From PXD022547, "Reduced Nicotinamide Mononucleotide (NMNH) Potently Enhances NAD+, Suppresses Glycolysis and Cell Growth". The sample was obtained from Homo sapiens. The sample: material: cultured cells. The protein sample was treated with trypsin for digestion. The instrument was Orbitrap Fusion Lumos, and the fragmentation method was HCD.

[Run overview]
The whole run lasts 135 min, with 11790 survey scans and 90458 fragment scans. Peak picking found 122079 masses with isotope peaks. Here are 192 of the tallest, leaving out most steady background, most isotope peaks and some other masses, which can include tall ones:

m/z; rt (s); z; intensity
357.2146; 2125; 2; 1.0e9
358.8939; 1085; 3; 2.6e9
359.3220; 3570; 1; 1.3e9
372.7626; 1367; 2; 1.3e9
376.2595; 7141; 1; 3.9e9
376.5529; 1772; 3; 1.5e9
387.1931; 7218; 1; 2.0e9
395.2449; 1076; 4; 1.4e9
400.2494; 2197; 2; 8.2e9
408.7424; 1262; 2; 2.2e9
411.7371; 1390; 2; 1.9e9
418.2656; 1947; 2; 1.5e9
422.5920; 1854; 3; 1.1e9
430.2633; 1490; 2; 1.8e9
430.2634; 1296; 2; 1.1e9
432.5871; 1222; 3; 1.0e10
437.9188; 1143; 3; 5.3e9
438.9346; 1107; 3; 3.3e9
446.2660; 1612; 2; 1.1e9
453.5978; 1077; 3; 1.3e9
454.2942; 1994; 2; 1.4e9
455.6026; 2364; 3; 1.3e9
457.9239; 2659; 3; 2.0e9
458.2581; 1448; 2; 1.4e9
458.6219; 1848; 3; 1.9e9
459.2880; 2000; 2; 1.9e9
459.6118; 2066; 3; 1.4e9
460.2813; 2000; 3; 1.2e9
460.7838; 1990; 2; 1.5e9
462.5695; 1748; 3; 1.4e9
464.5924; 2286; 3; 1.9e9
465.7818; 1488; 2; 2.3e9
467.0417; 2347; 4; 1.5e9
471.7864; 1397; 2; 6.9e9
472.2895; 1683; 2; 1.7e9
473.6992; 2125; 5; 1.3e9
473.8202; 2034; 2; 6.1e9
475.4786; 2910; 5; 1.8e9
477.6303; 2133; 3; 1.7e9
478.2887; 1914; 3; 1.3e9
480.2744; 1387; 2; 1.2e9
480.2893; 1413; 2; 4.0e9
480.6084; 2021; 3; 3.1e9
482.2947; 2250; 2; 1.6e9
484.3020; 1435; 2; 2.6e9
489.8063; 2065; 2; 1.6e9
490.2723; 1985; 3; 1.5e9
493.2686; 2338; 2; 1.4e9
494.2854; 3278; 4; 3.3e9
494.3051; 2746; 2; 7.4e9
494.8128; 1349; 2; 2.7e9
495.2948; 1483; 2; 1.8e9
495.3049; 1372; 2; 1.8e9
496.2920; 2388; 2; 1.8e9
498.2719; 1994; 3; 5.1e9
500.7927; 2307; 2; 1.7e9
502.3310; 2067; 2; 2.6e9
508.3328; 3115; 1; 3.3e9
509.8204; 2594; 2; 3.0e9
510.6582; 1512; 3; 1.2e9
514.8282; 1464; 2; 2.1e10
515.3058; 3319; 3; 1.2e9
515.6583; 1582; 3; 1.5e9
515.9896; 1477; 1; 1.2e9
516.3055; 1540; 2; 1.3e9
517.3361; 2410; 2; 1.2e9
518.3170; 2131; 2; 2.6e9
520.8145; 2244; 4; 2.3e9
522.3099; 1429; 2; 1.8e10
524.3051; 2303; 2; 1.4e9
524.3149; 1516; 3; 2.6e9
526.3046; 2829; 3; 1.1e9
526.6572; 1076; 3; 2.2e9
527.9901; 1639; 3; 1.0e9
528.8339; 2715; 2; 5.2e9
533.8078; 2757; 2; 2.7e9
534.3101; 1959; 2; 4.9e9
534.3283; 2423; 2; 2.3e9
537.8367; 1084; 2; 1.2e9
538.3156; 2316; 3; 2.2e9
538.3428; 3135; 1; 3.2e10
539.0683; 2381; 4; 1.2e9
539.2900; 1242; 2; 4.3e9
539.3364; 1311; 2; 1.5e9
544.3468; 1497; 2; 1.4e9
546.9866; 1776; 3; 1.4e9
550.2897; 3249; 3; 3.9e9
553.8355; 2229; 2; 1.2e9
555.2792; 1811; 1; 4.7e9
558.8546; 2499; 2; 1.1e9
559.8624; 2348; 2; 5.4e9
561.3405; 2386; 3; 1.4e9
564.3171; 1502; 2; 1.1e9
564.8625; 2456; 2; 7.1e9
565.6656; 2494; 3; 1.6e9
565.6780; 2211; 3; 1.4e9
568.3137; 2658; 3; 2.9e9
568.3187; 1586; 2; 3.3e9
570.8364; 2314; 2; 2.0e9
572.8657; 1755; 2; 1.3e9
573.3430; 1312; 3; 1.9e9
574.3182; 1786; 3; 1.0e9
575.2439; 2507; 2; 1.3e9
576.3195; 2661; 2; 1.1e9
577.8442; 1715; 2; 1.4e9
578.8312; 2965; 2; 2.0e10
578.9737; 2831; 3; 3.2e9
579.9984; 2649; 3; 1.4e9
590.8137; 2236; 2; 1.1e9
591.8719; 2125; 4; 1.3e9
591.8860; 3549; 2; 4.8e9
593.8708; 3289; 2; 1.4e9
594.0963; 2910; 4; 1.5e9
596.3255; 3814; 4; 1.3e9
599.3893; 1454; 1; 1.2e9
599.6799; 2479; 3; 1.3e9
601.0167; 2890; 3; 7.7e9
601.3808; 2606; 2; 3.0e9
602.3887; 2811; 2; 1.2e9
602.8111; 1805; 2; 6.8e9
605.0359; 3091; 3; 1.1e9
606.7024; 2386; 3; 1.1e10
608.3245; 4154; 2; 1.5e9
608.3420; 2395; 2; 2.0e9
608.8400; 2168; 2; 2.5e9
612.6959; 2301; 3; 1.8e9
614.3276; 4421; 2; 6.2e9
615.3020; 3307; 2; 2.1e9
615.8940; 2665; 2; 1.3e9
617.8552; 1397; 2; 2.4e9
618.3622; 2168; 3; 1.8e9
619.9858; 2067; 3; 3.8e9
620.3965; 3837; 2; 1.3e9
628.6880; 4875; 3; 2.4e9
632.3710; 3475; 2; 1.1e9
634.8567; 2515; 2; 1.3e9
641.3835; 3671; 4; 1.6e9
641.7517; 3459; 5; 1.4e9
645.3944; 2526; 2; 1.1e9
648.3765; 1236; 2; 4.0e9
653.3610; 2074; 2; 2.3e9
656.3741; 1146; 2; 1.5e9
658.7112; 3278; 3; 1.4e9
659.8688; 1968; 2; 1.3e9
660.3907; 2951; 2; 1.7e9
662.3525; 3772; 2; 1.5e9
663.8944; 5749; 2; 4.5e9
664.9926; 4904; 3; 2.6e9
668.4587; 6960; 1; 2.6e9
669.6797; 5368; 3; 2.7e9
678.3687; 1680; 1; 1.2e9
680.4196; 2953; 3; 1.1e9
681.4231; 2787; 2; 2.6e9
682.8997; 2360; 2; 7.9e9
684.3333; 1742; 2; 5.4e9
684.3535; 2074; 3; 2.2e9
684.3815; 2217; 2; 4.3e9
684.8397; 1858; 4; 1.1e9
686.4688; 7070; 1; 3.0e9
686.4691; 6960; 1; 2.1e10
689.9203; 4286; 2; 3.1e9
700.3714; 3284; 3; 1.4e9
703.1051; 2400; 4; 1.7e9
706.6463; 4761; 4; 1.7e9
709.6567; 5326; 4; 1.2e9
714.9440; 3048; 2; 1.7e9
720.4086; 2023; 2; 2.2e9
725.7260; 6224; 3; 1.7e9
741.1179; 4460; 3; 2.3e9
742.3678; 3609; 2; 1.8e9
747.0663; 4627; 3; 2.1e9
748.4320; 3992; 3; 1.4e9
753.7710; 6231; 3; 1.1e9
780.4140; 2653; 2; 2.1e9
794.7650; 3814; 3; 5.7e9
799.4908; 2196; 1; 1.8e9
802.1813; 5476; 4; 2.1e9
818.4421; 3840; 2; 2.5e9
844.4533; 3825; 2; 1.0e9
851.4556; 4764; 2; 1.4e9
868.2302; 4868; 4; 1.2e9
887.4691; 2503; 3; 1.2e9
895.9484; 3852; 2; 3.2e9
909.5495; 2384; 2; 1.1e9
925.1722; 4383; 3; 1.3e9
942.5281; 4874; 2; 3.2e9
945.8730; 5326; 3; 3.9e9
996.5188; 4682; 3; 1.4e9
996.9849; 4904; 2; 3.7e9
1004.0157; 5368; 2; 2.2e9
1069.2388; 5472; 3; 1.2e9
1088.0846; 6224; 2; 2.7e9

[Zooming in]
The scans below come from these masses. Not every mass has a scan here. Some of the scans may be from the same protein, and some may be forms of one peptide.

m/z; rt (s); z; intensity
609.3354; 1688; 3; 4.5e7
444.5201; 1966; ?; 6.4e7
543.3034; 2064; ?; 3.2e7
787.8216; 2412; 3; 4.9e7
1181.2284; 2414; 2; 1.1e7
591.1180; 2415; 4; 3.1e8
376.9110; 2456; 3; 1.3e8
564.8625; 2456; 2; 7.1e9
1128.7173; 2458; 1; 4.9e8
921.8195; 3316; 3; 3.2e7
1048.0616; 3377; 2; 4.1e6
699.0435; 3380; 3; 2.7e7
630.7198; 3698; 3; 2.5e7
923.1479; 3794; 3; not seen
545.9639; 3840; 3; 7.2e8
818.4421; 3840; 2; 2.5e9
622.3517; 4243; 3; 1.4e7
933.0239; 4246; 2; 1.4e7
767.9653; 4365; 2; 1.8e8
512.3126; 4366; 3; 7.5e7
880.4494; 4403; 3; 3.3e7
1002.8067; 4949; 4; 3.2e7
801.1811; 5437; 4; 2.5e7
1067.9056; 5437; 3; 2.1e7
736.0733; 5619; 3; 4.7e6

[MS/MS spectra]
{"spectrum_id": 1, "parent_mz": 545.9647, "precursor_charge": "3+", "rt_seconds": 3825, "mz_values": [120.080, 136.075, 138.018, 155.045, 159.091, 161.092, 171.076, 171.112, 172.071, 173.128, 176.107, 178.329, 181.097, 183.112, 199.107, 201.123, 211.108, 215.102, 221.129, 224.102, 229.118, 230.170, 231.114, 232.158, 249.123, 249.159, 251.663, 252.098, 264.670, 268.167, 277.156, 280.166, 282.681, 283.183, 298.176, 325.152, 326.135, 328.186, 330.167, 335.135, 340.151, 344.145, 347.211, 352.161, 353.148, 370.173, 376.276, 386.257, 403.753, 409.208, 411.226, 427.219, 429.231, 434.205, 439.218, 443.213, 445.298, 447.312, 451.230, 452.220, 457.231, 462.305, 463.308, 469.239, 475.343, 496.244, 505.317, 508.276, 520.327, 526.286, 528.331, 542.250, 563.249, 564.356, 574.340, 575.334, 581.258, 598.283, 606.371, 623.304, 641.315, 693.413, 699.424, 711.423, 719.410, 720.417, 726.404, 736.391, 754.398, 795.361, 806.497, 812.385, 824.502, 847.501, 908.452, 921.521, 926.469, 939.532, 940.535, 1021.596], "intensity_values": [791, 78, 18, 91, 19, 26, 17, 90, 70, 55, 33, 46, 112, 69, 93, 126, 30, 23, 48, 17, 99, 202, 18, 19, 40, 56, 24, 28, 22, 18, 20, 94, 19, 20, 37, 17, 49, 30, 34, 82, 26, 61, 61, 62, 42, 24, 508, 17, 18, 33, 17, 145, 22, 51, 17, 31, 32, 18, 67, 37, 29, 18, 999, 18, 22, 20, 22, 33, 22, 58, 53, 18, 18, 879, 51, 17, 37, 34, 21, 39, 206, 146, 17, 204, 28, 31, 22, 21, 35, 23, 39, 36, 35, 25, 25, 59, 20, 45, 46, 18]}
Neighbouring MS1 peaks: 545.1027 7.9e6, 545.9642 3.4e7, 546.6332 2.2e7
Top candidate: GNPTVEVDLFTSK(tmt) (very high)
Fragment annotation: [(376.276, "y1"), (463.308, "y2"), (232.158, "y2^2"), (564.356, "y3"), (282.681, "y3^2"), (711.423, "y4"), (824.502, "y5"), (939.532, "y6"), (172.071, "b2"), (370.173, "b4"), (469.239, "b5"), (598.283, "b6"), (812.385, "b8"), (445.298, "y2-18"), (693.413, "y4-18"), (347.211, "y4-18^2"), (806.497, "y5-18"), (403.753, "y5-18^2"), (921.521, "y6-18"), (155.045, "b2-17"), (252.098, "b3-17"), (352.161, "b4-18"), (353.148, "b4-17"), (451.230, "b5-18"), (581.258, "b6-17"), (795.361, "b8-17"), (171.112, "internal-PT-28"), (173.128, "internal-TV-28"), (181.097, "internal-PT-18"), (183.112, "internal-TV-18"), (199.107, "internal-PT"), (201.123, "internal-TV"), (211.108, "internal-VE-18"), (215.102, "internal-VD"), (221.129, "internal-FT-28"), (229.118, "internal-VE"), (231.114, "internal-FT-18"), (249.123, "internal-FT"), (280.166, "internal-PTV-18"), (298.176, "internal-PTV"), (326.135, "internal-EVD-18"), (328.186, "internal-VEV"), (330.167, "internal-TVE"), (344.145, "internal-EVD"), (427.219, "internal-PTVE"), (429.231, "internal-TVEV"), (443.213, "internal-VEVD"), (457.231, "internal-EVDL"), (526.286, "internal-PTVEV"), (641.315, "internal-PTVEVD"), (120.080, "immonium F"), (230.170, "cleaved tag"), (940.535, "y6 iso1")]

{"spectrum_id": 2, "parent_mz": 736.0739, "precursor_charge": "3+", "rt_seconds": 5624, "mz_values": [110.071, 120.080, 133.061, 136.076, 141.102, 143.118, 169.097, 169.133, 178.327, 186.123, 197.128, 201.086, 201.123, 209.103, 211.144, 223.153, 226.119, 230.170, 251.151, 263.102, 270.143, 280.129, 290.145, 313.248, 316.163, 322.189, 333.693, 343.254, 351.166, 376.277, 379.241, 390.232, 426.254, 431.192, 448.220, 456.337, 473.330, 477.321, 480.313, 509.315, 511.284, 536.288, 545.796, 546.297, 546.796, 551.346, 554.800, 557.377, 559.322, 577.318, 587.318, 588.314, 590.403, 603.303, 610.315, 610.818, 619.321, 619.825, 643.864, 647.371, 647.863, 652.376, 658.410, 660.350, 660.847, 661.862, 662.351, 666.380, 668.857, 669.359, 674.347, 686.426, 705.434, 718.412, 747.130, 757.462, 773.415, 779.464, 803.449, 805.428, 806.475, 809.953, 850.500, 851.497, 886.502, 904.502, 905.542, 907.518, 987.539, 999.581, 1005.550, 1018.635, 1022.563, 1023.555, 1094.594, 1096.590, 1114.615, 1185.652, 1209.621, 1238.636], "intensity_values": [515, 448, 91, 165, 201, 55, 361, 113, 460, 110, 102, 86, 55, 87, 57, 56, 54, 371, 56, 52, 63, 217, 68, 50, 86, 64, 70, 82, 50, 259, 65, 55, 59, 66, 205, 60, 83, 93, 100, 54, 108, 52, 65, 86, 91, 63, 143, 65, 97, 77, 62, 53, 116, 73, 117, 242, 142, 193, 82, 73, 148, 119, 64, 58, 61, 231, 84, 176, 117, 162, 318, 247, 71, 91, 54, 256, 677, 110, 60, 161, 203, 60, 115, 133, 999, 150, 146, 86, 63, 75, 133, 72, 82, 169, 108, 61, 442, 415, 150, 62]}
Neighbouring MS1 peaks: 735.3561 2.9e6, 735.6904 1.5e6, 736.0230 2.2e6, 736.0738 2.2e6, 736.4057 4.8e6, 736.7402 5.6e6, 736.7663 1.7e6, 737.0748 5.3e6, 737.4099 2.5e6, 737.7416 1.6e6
Top candidate: (tmt)-HIADLAGNSEVILPVPAFN (very high)
Fragment annotation: [(133.061, "y1"), (280.129, "y2"), (351.166, "y3"), (448.220, "y4"), (1185.652, "y11"), (480.313, "b2"), (551.346, "b3"), (666.380, "b4"), (333.693, "b4^2"), (779.464, "b5"), (390.232, "b5^2"), (850.500, "b6"), (907.518, "b7"), (511.284, "b8^2"), (554.800, "b9^2"), (619.321, "b10^2"), (668.857, "b11^2"), (263.102, "y2-17"), (431.192, "y4-17"), (545.796, "b9-18^2"), (610.315, "b10-18^2"), (660.350, "b11-17^2"), (316.163, "internal-PAF"), (110.071, "immonium H"), (120.080, "immonium F"), (230.170, "cleaved tag"), (546.297, "b9-18^2 iso1"), (546.796, "b9-18^2 iso2"), (619.825, "b10^2 iso1"), (660.847, "b11-17^2 iso1"), (669.359, "b11^2 iso1")]

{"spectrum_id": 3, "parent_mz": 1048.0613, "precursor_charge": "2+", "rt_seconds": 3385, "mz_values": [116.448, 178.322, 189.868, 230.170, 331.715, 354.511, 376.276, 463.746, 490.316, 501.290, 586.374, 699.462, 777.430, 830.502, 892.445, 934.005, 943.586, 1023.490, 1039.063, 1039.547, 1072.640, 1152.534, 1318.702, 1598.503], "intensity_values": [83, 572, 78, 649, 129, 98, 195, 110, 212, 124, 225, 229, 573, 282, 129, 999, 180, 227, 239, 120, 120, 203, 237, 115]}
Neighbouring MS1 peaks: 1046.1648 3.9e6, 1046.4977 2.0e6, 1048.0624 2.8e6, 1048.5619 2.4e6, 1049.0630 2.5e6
Top candidate: IDK(tmt)LMIEMDGTENK(tmt) (very high)
Fragment annotation: [(376.276, "y1"), (490.316, "y2"), (777.430, "y5"), (892.445, "y6"), (1023.490, "y7"), (1152.534, "y8"), (934.005, "y12^2"), (586.374, "b3"), (699.462, "b4"), (830.502, "b5"), (943.586, "b6"), (1072.640, "b7"), (1318.702, "b9"), (1039.063, "p-18^2"), (1039.547, "p-17^2"), (230.170, "cleaved tag")]

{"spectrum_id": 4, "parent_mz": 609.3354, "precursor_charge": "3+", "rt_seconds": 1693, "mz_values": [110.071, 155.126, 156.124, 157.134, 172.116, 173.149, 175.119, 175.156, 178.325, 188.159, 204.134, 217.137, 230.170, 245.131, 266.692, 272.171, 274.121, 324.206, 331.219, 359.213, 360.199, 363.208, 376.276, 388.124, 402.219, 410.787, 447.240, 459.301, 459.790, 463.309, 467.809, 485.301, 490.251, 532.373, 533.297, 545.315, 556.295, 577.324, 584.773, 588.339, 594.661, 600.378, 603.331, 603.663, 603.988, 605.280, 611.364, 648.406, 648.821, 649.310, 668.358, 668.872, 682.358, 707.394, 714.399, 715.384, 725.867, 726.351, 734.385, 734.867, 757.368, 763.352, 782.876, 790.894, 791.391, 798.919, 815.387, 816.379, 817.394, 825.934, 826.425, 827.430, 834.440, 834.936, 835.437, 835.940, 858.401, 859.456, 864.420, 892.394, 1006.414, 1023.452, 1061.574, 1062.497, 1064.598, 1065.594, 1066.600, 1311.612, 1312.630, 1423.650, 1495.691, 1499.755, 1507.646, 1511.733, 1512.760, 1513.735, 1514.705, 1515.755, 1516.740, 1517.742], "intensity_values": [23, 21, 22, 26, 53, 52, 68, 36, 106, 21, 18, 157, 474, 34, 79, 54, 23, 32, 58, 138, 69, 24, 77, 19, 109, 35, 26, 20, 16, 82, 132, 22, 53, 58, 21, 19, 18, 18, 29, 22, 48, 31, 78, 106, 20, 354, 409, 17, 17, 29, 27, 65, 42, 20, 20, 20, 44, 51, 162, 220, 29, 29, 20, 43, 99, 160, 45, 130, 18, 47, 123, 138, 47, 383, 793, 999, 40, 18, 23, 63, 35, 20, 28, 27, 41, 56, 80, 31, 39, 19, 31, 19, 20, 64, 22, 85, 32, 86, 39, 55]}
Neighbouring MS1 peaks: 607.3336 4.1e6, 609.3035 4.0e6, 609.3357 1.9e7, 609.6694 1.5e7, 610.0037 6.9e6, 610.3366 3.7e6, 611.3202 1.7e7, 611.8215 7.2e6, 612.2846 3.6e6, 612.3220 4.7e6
Top candidate: (tmt)-EMDGTENK(tmt)SK(tmt) (very high)
Fragment annotation: [(376.276, "y1"), (463.309, "y2"), (410.787, "y3^2"), (467.809, "y4^2"), (611.364, "y7^2"), (668.872, "y8^2"), (359.213, "b1"), (490.251, "b2"), (605.280, "b3"), (763.352, "b5"), (892.394, "b6"), (725.867, "b9^2"), (331.219, "a1"), (603.331, "p-18^3"), (603.663, "p-17^3"), (230.170, "cleaved tag")]

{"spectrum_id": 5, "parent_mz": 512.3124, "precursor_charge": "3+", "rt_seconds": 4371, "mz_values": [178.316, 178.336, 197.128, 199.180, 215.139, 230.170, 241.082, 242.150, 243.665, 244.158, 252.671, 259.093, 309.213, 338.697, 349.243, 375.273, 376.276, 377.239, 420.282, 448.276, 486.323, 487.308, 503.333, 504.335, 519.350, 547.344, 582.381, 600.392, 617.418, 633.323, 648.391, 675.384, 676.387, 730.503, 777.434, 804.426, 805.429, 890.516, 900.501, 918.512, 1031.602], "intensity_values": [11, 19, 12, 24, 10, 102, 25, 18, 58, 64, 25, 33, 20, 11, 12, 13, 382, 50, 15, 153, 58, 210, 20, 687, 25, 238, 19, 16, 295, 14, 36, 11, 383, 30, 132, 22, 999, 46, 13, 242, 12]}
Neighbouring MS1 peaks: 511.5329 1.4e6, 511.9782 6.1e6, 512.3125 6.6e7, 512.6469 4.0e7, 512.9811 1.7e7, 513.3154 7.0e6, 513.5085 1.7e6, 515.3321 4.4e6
Top candidate: (tmt)-FAVEEIIQK(tmt) (very high)
Fragment annotation: [(376.276, "y1"), (504.335, "y2"), (252.671, "y2^2"), (617.418, "y3"), (309.213, "y3^2"), (730.503, "y4"), (377.239, "b1"), (448.276, "b2"), (547.344, "b3"), (676.387, "b4"), (805.429, "b5"), (918.512, "b6"), (1031.602, "b7"), (486.323, "y2-18"), (487.308, "y2-17"), (244.158, "y2-17^2"), (600.392, "y3-17"), (900.501, "b6-18"), (349.243, "a1"), (420.282, "a2"), (519.350, "a3"), (648.391, "a4"), (777.434, "a5"), (890.516, "a6"), (241.082, "internal-EE-18"), (242.150, "internal-IQ"), (259.093, "internal-EE"), (230.170, "cleaved tag")]

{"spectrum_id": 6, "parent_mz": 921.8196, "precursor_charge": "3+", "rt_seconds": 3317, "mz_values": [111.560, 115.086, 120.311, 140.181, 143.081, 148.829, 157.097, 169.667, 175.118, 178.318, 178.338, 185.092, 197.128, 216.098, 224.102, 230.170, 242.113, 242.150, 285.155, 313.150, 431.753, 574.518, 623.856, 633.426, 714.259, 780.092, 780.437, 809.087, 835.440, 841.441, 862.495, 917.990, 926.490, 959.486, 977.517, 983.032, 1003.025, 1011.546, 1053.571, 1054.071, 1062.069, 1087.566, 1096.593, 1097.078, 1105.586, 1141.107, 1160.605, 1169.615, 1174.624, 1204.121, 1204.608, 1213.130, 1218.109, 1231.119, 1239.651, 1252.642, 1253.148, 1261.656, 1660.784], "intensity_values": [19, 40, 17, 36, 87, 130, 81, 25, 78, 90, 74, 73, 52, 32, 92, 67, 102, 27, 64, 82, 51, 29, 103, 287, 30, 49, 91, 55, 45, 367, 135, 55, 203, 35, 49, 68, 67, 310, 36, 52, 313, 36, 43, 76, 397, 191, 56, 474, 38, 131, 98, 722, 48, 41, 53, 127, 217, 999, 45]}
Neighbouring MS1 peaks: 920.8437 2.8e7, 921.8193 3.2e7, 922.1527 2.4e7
Top candidate: AAVPSGASTGIYEALELRDNDK(tmt)TR (very high)
Fragment annotation: [(175.118, "y1"), (633.426, "y3"), (862.495, "y5"), (431.753, "y5^2"), (977.517, "y6"), (623.856, "y8^2"), (780.437, "y11^2"), (926.490, "y13^2"), (983.032, "y14^2"), (1011.546, "y15^2"), (1062.069, "y16^2"), (1105.586, "y17^2"), (1141.107, "y18^2"), (1169.615, "y19^2"), (1213.130, "y20^2"), (1261.656, "y21^2"), (841.441, "y21^3"), (143.081, "b2"), (242.150, "b3"), (917.990, "y13-17^2"), (1003.025, "y15-17^2"), (1096.593, "y17-18^2"), (1097.078, "y17-17^2"), (1160.605, "y19-18^2"), (1204.121, "y20-18^2"), (1252.642, "y21-18^2"), (1253.148, "y21-17^2"), (115.086, "a2"), (157.097, "internal-PS-28"), (185.092, "internal-PS"), (197.128, "internal-VP"), (216.098, "internal-SGA"), (224.102, "internal-PSG-18"), (242.113, "internal-PSG"), (313.150, "internal-PSGA"), (230.170, "cleaved tag")]

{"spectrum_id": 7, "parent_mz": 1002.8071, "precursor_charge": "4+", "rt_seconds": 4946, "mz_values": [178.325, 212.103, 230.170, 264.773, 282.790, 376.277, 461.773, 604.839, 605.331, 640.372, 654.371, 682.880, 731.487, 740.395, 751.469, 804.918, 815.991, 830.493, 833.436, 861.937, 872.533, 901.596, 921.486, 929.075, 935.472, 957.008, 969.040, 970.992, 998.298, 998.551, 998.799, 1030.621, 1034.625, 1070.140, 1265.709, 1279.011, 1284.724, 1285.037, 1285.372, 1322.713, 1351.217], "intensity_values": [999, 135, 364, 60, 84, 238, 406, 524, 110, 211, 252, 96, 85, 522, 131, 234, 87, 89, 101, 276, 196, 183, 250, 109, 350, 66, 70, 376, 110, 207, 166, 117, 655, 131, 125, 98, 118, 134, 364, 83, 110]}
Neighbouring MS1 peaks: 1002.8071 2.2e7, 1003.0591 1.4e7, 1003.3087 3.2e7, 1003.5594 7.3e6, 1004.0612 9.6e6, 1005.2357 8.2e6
Top candidate: (tmt)-YGK(tmt)DATNVGDEGGFAPNILENK(tmt)EGLELLK(tmt) (very high)
Fragment annotation: [(376.277, "y1"), (731.487, "y4"), (901.596, "y6"), (1030.621, "y7"), (751.469, "y9^2"), (815.991, "y10^2"), (872.533, "y11^2"), (929.075, "y12^2"), (1034.625, "y14^2"), (1070.140, "y15^2"), (461.773, "b4^2"), (604.839, "b7^2"), (654.371, "b8^2"), (682.880, "b9^2"), (740.395, "b10^2"), (804.918, "b11^2"), (833.436, "b12^2"), (861.937, "b13^2"), (935.472, "b14^2"), (970.992, "b15^2"), (998.298, "p-18^4"), (998.551, "p-17^4"), (212.103, "internal-PN"), (230.170, "cleaved tag"), (998.799, "p-17^4 iso1")]

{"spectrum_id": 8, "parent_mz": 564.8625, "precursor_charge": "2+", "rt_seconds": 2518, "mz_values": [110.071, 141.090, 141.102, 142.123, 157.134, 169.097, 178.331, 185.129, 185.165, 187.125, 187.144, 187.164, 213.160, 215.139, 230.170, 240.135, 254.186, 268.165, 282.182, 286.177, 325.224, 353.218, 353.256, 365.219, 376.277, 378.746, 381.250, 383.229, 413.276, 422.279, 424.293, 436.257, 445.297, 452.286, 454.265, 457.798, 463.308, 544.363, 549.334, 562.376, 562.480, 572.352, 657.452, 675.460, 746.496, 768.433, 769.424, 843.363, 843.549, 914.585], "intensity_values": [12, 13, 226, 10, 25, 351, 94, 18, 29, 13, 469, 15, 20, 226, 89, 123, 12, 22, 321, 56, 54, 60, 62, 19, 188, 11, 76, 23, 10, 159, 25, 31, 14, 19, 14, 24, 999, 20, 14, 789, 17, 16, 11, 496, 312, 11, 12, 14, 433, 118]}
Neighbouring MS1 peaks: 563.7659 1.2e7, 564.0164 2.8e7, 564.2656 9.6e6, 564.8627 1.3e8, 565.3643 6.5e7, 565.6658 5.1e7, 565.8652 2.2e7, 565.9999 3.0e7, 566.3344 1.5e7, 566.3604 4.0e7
Top candidate: TIAPALVSK(tmt) (very high)
Fragment annotation: [(376.277, "y1"), (463.308, "y2"), (562.376, "y3"), (675.460, "y4"), (746.496, "y5"), (843.549, "y6"), (422.279, "y6^2"), (914.585, "y7"), (457.798, "y7^2"), (215.139, "b2"), (286.177, "b3"), (383.229, "b4"), (454.265, "b5"), (445.297, "y2-18"), (544.363, "y3-18"), (657.452, "y4-18"), (413.276, "y6-18^2"), (268.165, "b3-18"), (365.219, "b4-18"), (436.257, "b5-18"), (549.334, "b6-18"), (187.144, "a2"), (141.102, "internal-AP-28"), (157.134, "internal-IA-28"), (169.097, "internal-AP"), (185.129, "internal-IA"), (185.165, "internal-LV-28"), (213.160, "internal-LV"), (240.135, "internal-APA"), (282.182, "internal-IAP"), (353.218, "internal-IAPA"), (381.250, "internal-PALV"), (230.170, "cleaved tag")]

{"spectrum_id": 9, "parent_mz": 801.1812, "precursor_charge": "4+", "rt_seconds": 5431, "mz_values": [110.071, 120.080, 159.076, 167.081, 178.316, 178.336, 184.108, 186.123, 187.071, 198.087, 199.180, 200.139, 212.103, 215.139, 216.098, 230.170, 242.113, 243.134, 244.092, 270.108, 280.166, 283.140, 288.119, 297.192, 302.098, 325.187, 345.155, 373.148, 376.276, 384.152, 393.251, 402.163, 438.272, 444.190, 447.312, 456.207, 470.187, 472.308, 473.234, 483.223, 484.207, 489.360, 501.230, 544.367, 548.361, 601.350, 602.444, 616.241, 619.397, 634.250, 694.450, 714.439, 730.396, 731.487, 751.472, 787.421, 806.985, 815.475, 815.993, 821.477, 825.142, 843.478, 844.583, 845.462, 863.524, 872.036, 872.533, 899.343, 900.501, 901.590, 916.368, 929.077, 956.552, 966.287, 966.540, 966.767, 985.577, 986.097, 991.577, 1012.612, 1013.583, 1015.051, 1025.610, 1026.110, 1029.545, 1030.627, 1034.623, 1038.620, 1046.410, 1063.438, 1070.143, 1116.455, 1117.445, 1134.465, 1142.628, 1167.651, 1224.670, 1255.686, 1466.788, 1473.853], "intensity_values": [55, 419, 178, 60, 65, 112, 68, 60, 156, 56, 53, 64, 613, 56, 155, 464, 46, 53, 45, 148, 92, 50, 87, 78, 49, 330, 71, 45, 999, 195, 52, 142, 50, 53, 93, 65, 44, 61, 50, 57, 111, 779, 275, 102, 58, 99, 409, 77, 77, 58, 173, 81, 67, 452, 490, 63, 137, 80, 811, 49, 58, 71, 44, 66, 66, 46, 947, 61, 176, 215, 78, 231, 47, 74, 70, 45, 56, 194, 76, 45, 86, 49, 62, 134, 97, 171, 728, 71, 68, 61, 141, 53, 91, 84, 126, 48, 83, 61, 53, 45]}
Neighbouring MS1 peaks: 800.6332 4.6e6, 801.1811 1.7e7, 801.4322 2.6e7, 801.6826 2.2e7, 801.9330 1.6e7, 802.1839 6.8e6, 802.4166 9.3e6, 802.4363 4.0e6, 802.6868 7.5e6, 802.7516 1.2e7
Against scan 7, this peptide measures about 806.50 Da lighter. Recurring here: scan 7's y6, y7, y9^2, y10^2, y11^2, y12^2, y14^2 and y15^2.
Top candidate: DATNVGDEGGFAPNILENK(tmt)EGLELLK(tmt) (very high)
Fragment annotation: [(376.276, "y1"), (489.360, "y2"), (602.444, "y3"), (731.487, "y4"), (901.590, "y6"), (1030.627, "y7"), (694.450, "y8^2"), (751.472, "y9^2"), (815.993, "y10^2"), (872.533, "y11^2"), (929.077, "y12^2"), (986.097, "y13^2"), (1034.623, "y14^2"), (1070.143, "y15^2"), (187.071, "b2"), (288.119, "b3"), (402.163, "b4"), (501.230, "b5"), (916.368, "b10"), (1063.438, "b11"), (1134.465, "b12"), (806.985, "y10-18^2"), (863.524, "y11-18^2"), (1025.610, "y14-18^2"), (1026.110, "y14-17^2"), (270.108, "b3-18"), (384.152, "b4-18"), (483.223, "b5-18"), (484.207, "b5-17"), (899.343, "b10-17"), (1046.410, "b11-17"), (1116.455, "b12-18"), (1117.445, "b12-17"), (159.076, "a2"), (473.234, "a5"), (184.108, "internal-PN-28"), (198.087, "internal-TN-18"), (212.103, "internal-PN"), (215.139, "internal-LE-28"), (216.098, "internal-TN"), (243.134, "internal-LE"), (244.092, "internal-EN"), (283.140, "internal-APN"), (302.098, "internal-GDE"), (325.187, "internal-PNI"), (438.272, "internal-PNIL"), (472.308, "internal-NK(tmt)"), (601.350, "internal-ENK(tmt)"), (714.439, "internal-LENK(tmt)"), (730.396, "internal-ENK(tmt)E"), (120.080, "immonium F"), (230.170, "cleaved tag")]

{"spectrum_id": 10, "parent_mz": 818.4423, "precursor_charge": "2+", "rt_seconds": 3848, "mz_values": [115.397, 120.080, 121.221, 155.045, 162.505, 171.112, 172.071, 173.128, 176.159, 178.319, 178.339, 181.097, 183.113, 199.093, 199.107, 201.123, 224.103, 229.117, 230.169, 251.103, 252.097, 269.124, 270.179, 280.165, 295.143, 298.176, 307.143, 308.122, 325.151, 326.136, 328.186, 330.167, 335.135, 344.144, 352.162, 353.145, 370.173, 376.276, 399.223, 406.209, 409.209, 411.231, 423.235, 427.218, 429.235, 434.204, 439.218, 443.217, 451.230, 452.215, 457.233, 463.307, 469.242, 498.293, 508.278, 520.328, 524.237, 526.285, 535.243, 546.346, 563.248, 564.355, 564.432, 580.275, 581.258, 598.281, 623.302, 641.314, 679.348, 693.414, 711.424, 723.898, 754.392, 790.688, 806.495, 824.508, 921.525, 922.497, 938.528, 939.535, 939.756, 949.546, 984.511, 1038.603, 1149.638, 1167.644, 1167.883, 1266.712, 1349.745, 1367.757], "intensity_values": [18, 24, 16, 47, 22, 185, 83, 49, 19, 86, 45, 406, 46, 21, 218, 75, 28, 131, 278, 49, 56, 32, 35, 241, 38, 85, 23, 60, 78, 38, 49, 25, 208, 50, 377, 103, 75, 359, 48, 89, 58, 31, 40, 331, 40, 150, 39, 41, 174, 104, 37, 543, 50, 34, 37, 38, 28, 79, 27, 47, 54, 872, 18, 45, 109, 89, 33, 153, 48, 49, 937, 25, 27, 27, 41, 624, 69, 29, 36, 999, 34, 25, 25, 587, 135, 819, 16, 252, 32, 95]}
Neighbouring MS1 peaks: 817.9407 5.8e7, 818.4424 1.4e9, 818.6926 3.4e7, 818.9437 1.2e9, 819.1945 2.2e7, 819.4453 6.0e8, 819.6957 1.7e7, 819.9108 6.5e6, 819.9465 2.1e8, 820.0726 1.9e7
Same neutral mass as scan 1, at another charge and at about the same time. Shared peaks include that scan's b5, b6, y1, y2, y3, y4, y5 and y6.
Top candidate: GNPTVEVDLFTSK(tmt) (very high)
Fragment annotation: [(376.276, "y1"), (463.307, "y2"), (564.355, "y3"), (711.424, "y4"), (824.508, "y5"), (939.535, "y6"), (1038.603, "y7"), (1167.644, "y8"), (1266.712, "y9"), (1367.757, "y10"), (172.071, "b2"), (269.124, "b3"), (370.173, "b4"), (469.242, "b5"), (598.281, "b6"), (546.346, "y3-18"), (693.414, "y4-18"), (806.495, "y5-18"), (921.525, "y6-18"), (1149.638, "y8-18"), (1349.745, "y10-18"), (723.898, "y11-18^2"), (155.045, "b2-17"), (252.097, "b3-17"), (352.162, "b4-18"), (353.145, "b4-17"), (451.230, "b5-18"), (452.215, "b5-17"), (580.275, "b6-18"), (581.258, "b6-17"), (171.112, "internal-PT-28"), (173.128, "internal-TV-28"), (181.097, "internal-PT-18"), (183.113, "internal-TV-18"), (199.107, "internal-PT"), (201.123, "internal-TV"), (229.117, "internal-VE"), (280.165, "internal-PTV-18"), (298.176, "internal-PTV"), (326.136, "internal-EVD-18"), (328.186, "internal-VEV"), (330.167, "internal-TVE"), (344.144, "internal-EVD"), (427.218, "internal-PTVE"), (429.235, "internal-TVEV"), (457.233, "internal-EVDL"), (526.285, "internal-PTVEV"), (641.314, "internal-PTVEVD"), (120.080, "immonium F"), (230.169, "cleaved tag")]

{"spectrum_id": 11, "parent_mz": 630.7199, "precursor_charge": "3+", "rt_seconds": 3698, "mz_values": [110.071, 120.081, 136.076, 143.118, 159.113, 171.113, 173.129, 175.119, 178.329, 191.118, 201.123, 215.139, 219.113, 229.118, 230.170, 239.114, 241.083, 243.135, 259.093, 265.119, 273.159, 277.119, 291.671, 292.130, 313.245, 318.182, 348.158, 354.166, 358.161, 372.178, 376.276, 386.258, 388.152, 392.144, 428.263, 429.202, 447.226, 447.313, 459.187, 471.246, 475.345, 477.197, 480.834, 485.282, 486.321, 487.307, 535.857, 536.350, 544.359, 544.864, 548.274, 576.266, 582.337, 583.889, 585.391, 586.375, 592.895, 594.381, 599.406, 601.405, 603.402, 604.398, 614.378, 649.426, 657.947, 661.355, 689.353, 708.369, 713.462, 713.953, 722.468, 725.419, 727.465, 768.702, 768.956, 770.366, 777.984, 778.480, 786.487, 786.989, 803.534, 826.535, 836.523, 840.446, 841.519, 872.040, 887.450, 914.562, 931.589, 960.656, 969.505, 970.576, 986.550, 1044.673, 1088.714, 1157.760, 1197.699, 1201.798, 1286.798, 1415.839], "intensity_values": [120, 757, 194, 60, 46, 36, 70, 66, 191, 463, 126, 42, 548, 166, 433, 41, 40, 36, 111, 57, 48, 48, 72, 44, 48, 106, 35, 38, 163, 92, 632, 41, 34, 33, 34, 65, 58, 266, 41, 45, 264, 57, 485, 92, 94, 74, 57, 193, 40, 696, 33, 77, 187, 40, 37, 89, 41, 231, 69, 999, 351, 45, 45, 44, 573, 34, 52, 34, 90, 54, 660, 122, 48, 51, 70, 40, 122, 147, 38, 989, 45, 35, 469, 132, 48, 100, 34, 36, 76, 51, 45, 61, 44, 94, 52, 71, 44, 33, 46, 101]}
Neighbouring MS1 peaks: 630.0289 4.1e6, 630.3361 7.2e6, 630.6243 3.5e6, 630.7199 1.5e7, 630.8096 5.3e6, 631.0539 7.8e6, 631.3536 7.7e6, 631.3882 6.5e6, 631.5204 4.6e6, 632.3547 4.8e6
Top candidate: FAVEEIIQK(tmt)QVK(tmt) (very high)
Fragment annotation: [(376.276, "y1"), (475.345, "y2"), (603.402, "y3"), (960.656, "y4"), (480.834, "y4^2"), (1088.714, "y5"), (544.864, "y5^2"), (1201.798, "y6"), (601.405, "y6^2"), (657.947, "y7^2"), (722.468, "y8^2"), (786.989, "y9^2"), (836.523, "y10^2"), (872.040, "y11^2"), (219.113, "b2"), (318.182, "b3"), (447.226, "b4"), (576.266, "b5"), (689.353, "b6"), (585.391, "y3-18"), (586.375, "y3-17"), (536.350, "y5-17^2"), (592.895, "y6-17^2"), (713.462, "y8-18^2"), (713.953, "y8-17^2"), (777.984, "y9-18^2"), (778.480, "y9-17^2"), (191.118, "a2"), (548.274, "a5"), (661.355, "a6"), (143.118, "internal-AV-28"), (171.113, "internal-AV"), (201.123, "internal-VE-28"), (215.139, "internal-EI-28"), (229.118, "internal-VE"), (241.083, "internal-EE-18"), (243.135, "internal-EI"), (259.093, "internal-EE"), (354.166, "internal-EEI-18"), (358.161, "internal-VEE"), (372.178, "internal-EEI"), (471.246, "internal-VEEI"), (486.321, "internal-QK(tmt)"), (599.406, "internal-IQK(tmt)"), (614.378, "internal-QK(tmt)Q"), (727.465, "internal-IQK(tmt)Q"), (120.081, "immonium F"), (230.170, "cleaved tag")]

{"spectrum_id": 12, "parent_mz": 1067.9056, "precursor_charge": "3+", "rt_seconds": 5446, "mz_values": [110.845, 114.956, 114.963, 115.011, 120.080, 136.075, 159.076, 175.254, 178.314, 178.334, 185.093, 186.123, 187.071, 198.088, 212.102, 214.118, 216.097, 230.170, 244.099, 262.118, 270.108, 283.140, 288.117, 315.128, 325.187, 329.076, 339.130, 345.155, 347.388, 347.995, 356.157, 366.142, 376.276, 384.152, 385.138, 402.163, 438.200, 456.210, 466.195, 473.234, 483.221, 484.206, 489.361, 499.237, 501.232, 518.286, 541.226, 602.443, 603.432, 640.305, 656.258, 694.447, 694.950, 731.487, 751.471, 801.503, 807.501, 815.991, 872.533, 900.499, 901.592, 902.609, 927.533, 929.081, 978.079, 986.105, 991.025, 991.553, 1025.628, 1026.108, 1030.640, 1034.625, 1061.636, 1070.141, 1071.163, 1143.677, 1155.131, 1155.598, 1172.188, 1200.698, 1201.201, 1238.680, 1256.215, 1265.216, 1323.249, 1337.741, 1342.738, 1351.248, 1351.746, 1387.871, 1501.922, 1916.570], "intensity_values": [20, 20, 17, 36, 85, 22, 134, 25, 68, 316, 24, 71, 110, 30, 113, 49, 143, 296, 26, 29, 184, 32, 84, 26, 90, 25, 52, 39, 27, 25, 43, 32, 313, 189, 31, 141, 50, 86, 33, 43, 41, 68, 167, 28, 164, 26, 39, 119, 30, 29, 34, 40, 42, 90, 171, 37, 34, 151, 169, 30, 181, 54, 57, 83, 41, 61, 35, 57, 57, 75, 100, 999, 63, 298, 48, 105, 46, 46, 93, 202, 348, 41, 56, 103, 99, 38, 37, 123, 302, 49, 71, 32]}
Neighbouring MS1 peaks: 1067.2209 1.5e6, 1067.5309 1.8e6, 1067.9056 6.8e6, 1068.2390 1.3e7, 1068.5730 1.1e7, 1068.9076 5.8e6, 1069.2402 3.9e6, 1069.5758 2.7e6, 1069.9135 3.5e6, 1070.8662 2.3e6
Same neutral mass as scan 9, in a different charge state and at about the same time. The peaks in common include that scan's y8^2, y9^2, y10^2, y11^2, y12^2, y13^2, y14^2 and y15^2.
Top candidate: DATNVGDEGGFAPNILENK(tmt)EGLELLK(tmt) (very high)
Fragment annotation: [(376.276, "y1"), (489.361, "y2"), (602.443, "y3"), (731.487, "y4"), (901.592, "y6"), (1030.640, "y7"), (694.447, "y8^2"), (1501.922, "y9"), (751.471, "y9^2"), (815.991, "y10^2"), (872.533, "y11^2"), (929.081, "y12^2"), (986.105, "y13^2"), (1034.625, "y14^2"), (1070.141, "y15^2"), (1143.677, "y16^2"), (1172.188, "y17^2"), (1200.698, "y18^2"), (1265.216, "y19^2"), (1351.248, "y21^2"), (187.071, "b2"), (288.117, "b3"), (402.163, "b4"), (501.232, "b5"), (1025.628, "y14-18^2"), (1026.108, "y14-17^2"), (1061.636, "y15-17^2"), (1256.215, "y19-18^2"), (1342.738, "y21-17^2"), (270.108, "b3-18"), (384.152, "b4-18"), (385.138, "b4-17"), (483.221, "b5-18"), (484.206, "b5-17"), (541.226, "b6-17"), (656.258, "b7-17"), (159.076, "a2"), (473.234, "a5"), (186.123, "internal-NV-28"), (198.088, "internal-TN-18"), (212.102, "internal-PN"), (214.118, "internal-NV"), (216.097, "internal-TN"), (262.118, "internal-GGF"), (283.140, "internal-APN"), (325.187, "internal-PNI"), (120.080, "immonium F"), (230.170, "cleaved tag"), (694.950, "y8^2 iso1"), (1201.201, "y18^2 iso1"), (1351.746, "y21^2 iso1")]

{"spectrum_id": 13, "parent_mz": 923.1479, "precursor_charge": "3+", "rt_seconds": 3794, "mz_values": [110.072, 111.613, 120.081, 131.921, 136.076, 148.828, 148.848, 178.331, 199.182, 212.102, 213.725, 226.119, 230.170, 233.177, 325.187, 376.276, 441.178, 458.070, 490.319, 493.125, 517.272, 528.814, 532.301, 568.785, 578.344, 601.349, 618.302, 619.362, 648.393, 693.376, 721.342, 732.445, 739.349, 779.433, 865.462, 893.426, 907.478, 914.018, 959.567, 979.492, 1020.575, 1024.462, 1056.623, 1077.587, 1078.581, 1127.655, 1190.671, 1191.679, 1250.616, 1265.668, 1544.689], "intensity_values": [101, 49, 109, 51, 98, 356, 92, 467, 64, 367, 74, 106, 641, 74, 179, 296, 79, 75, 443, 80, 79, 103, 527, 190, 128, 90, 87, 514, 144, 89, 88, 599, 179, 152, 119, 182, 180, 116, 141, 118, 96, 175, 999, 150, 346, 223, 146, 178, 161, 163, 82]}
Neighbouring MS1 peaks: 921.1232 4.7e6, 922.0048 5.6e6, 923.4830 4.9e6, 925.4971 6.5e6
Top candidate: YGK(tmt)DATNVGDEGGFAPNILENK(tmt) (very high)
Fragment annotation: [(376.276, "y1"), (490.319, "y2"), (619.362, "y3"), (732.445, "y4"), (959.567, "y6"), (1056.623, "y7"), (528.814, "y7^2"), (1127.655, "y8"), (578.344, "b3"), (693.376, "b4"), (865.462, "b6"), (979.492, "b7"), (1078.581, "b8"), (1250.616, "b10"), (601.349, "y3-18"), (1265.668, "y20-17^2"), (212.102, "internal-PN"), (325.187, "internal-PNI"), (120.081, "immonium F"), (136.076, "immonium Y"), (230.170, "cleaved tag")]

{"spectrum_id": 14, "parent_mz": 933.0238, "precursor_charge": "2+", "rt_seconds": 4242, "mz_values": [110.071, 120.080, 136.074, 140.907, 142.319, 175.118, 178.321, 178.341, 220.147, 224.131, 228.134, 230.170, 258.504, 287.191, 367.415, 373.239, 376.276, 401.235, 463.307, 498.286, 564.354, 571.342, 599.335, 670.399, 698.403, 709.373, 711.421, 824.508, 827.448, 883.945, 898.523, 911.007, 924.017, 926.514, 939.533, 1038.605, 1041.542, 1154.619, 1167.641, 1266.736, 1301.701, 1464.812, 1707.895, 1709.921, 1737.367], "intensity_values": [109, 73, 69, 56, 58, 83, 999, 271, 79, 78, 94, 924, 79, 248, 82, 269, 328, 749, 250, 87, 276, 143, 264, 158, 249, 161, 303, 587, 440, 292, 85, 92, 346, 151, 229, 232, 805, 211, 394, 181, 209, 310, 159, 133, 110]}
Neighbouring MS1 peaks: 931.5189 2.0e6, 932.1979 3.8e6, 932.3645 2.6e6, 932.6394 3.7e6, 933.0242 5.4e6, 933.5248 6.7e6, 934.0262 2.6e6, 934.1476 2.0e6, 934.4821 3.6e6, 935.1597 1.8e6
Relative to scan 1, this peptide measures about 229.16 Da heavier. Shared peaks include scan 1's y1, y2, y3, y4, y5 and y6. Moved by the same mass: that scan's b2 to 401.235, b4 to 599.335, b5 to 698.403, b6 to 827.448, b8 to 1041.542.
Top candidate: (tmt)-GNPTVEVDLFTSK(tmt) (very high)
Fragment annotation: [(376.276, "y1"), (463.307, "y2"), (564.354, "y3"), (711.421, "y4"), (824.508, "y5"), (939.533, "y6"), (1038.605, "y7"), (1167.641, "y8"), (1464.812, "y11"), (287.191, "b1"), (401.235, "b2"), (498.286, "b3"), (599.335, "b4"), (698.403, "b5"), (827.448, "b6"), (926.514, "b7"), (1041.542, "b8"), (1154.619, "b9"), (1301.701, "b10"), (373.239, "a2"), (571.342, "a4"), (898.523, "a7"), (924.017, "p-18^2"), (120.080, "immonium F"), (230.170, "cleaved tag")]

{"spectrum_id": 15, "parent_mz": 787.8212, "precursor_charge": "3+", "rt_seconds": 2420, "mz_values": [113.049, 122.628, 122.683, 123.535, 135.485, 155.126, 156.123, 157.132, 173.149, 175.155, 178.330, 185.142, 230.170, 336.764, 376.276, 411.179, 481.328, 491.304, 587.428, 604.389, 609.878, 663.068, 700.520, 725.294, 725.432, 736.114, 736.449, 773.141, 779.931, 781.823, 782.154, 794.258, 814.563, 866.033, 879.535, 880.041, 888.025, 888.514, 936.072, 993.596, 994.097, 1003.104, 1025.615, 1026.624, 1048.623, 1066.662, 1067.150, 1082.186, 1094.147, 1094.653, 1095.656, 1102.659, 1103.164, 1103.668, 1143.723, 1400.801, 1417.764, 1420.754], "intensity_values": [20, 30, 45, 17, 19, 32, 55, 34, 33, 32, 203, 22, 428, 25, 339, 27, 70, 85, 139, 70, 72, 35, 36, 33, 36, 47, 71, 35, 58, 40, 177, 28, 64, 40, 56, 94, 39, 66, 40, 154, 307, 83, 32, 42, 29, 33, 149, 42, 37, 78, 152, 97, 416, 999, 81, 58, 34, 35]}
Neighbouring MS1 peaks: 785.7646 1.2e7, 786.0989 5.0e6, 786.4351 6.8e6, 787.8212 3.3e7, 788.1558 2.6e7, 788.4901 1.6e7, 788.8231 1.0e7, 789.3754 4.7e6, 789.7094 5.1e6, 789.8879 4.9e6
Top candidate: (tmt)-K(tmt)LNVTEQEK(tmt)IDK(tmt) (very high)
Fragment annotation: [(376.276, "y1"), (491.304, "y2"), (604.389, "y3"), (481.328, "y4^2"), (609.878, "y6^2"), (888.025, "y11^2"), (587.428, "b1"), (700.520, "b2"), (814.563, "b3"), (1143.723, "b6"), (1400.801, "b8"), (879.535, "b9^2"), (936.072, "b10^2"), (993.596, "b11^2"), (781.823, "p-18^3"), (782.154, "p-17^3"), (230.170, "cleaved tag"), (880.041, "b9^2 iso1"), (994.097, "b11^2 iso1")]

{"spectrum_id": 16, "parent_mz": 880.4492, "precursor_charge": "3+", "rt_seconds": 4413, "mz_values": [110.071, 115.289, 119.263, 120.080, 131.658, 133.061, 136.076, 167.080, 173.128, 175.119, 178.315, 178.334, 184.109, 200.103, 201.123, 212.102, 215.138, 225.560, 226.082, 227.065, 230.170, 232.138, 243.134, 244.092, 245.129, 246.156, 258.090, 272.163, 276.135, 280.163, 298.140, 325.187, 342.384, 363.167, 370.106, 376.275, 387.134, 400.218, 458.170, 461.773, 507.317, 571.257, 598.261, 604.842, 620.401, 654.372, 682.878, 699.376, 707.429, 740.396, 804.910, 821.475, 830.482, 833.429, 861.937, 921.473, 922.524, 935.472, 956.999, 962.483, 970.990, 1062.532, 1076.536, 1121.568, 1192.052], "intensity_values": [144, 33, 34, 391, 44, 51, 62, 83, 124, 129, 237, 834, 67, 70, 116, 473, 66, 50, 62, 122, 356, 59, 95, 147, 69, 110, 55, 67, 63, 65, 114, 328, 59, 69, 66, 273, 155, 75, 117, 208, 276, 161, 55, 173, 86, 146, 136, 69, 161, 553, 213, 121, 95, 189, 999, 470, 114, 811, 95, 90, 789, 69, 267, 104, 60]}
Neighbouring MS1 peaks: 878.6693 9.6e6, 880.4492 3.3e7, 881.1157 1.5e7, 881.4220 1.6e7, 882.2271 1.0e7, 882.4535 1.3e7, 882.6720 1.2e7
Relative to scan 7, the neutral mass is about 1368.87 Da lighter. Recurring here: scan 7's b8^2, b9^2, b10^2, b11^2, b12^2, b13^2, b14^2 and b15^2.
Top candidate: (tmt)-YGK(tmt)DATNVGDEGGFAPNILEN (very high)
Fragment annotation: [(133.061, "y1"), (699.376, "y6"), (461.773, "b4^2"), (604.842, "b7^2"), (654.372, "b8^2"), (682.878, "b9^2"), (740.396, "b10^2"), (804.910, "b11^2"), (833.429, "b12^2"), (861.937, "b13^2"), (935.472, "b14^2"), (970.990, "b15^2"), (1076.536, "b17^2"), (244.092, "y2-18"), (962.483, "b15-17^2"), (184.109, "internal-PN-28"), (212.102, "internal-PN"), (215.138, "internal-LE-28"), (243.134, "internal-LE"), (276.135, "internal-GFA"), (325.187, "internal-PNI"), (120.080, "immonium F"), (136.076, "immonium Y"), (230.170, "cleaved tag")]

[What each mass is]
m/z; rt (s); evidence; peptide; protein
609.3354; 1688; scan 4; (tmt)-EMDGTENK(tmt)SK(tmt); ENO1
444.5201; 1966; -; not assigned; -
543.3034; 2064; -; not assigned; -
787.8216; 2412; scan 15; (tmt)-K(tmt)LNVTEQEK(tmt)IDK(tmt); ENO1
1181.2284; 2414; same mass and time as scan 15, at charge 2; (tmt)-K(tmt)LNVTEQEK(tmt)IDK(tmt); ENO1
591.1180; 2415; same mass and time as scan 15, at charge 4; (tmt)-K(tmt)LNVTEQEK(tmt)IDK(tmt); ENO1
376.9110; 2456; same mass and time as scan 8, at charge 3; TIAPALVSK(tmt); ENO1
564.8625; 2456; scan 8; TIAPALVSK(tmt); ENO1
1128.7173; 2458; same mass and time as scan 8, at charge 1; TIAPALVSK(tmt); ENO1
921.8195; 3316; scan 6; AAVPSGASTGIYEALELRDNDK(tmt)TR; ENO1
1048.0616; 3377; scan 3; IDK(tmt)LMIEMDGTENK(tmt); ENO1
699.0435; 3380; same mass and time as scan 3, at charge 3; IDK(tmt)LMIEMDGTENK(tmt); ENO1
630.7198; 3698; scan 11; FAVEEIIQK(tmt)QVK(tmt); LXN
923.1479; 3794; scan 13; YGK(tmt)DATNVGDEGGFAPNILENK(tmt); ENO1
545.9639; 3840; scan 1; GNPTVEVDLFTSK(tmt); ENO1
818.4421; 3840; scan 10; GNPTVEVDLFTSK(tmt); ENO1
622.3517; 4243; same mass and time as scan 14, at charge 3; (tmt)-GNPTVEVDLFTSK(tmt); ENO1
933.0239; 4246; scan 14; (tmt)-GNPTVEVDLFTSK(tmt); ENO1
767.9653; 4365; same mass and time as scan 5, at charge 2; (tmt)-FAVEEIIQK(tmt); LXN
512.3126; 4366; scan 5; (tmt)-FAVEEIIQK(tmt); LXN
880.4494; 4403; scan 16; (tmt)-YGK(tmt)DATNVGDEGGFAPNILEN; ENO1 (or a close relative)
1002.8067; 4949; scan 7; (tmt)-YGK(tmt)DATNVGDEGGFAPNILENK(tmt)EGLELLK(tmt); ENO1
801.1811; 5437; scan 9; DATNVGDEGGFAPNILENK(tmt)EGLELLK(tmt); ENO1
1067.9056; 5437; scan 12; DATNVGDEGGFAPNILENK(tmt)EGLELLK(tmt); ENO1
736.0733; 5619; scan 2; (tmt)-HIADLAGNSEVILPVPAFN; ENO1

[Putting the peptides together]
- Scans 1, 2, 3, 4, 6, 7, 8, 9, 10, 12, 13, 14, 15 and 16: 11 peptides of Alpha-enolase (ENO1, P06733). These scans cover residues 16-28, 33-56, 72-105, 133-151 and 200-228 of its 434 residues. 1 of the peptides could also come from a close relative.
- Scans 5 and 11: 2 peptides of Latexin (LXN, Q9BS40). These scans cover residues 56-67 of its 222 residues.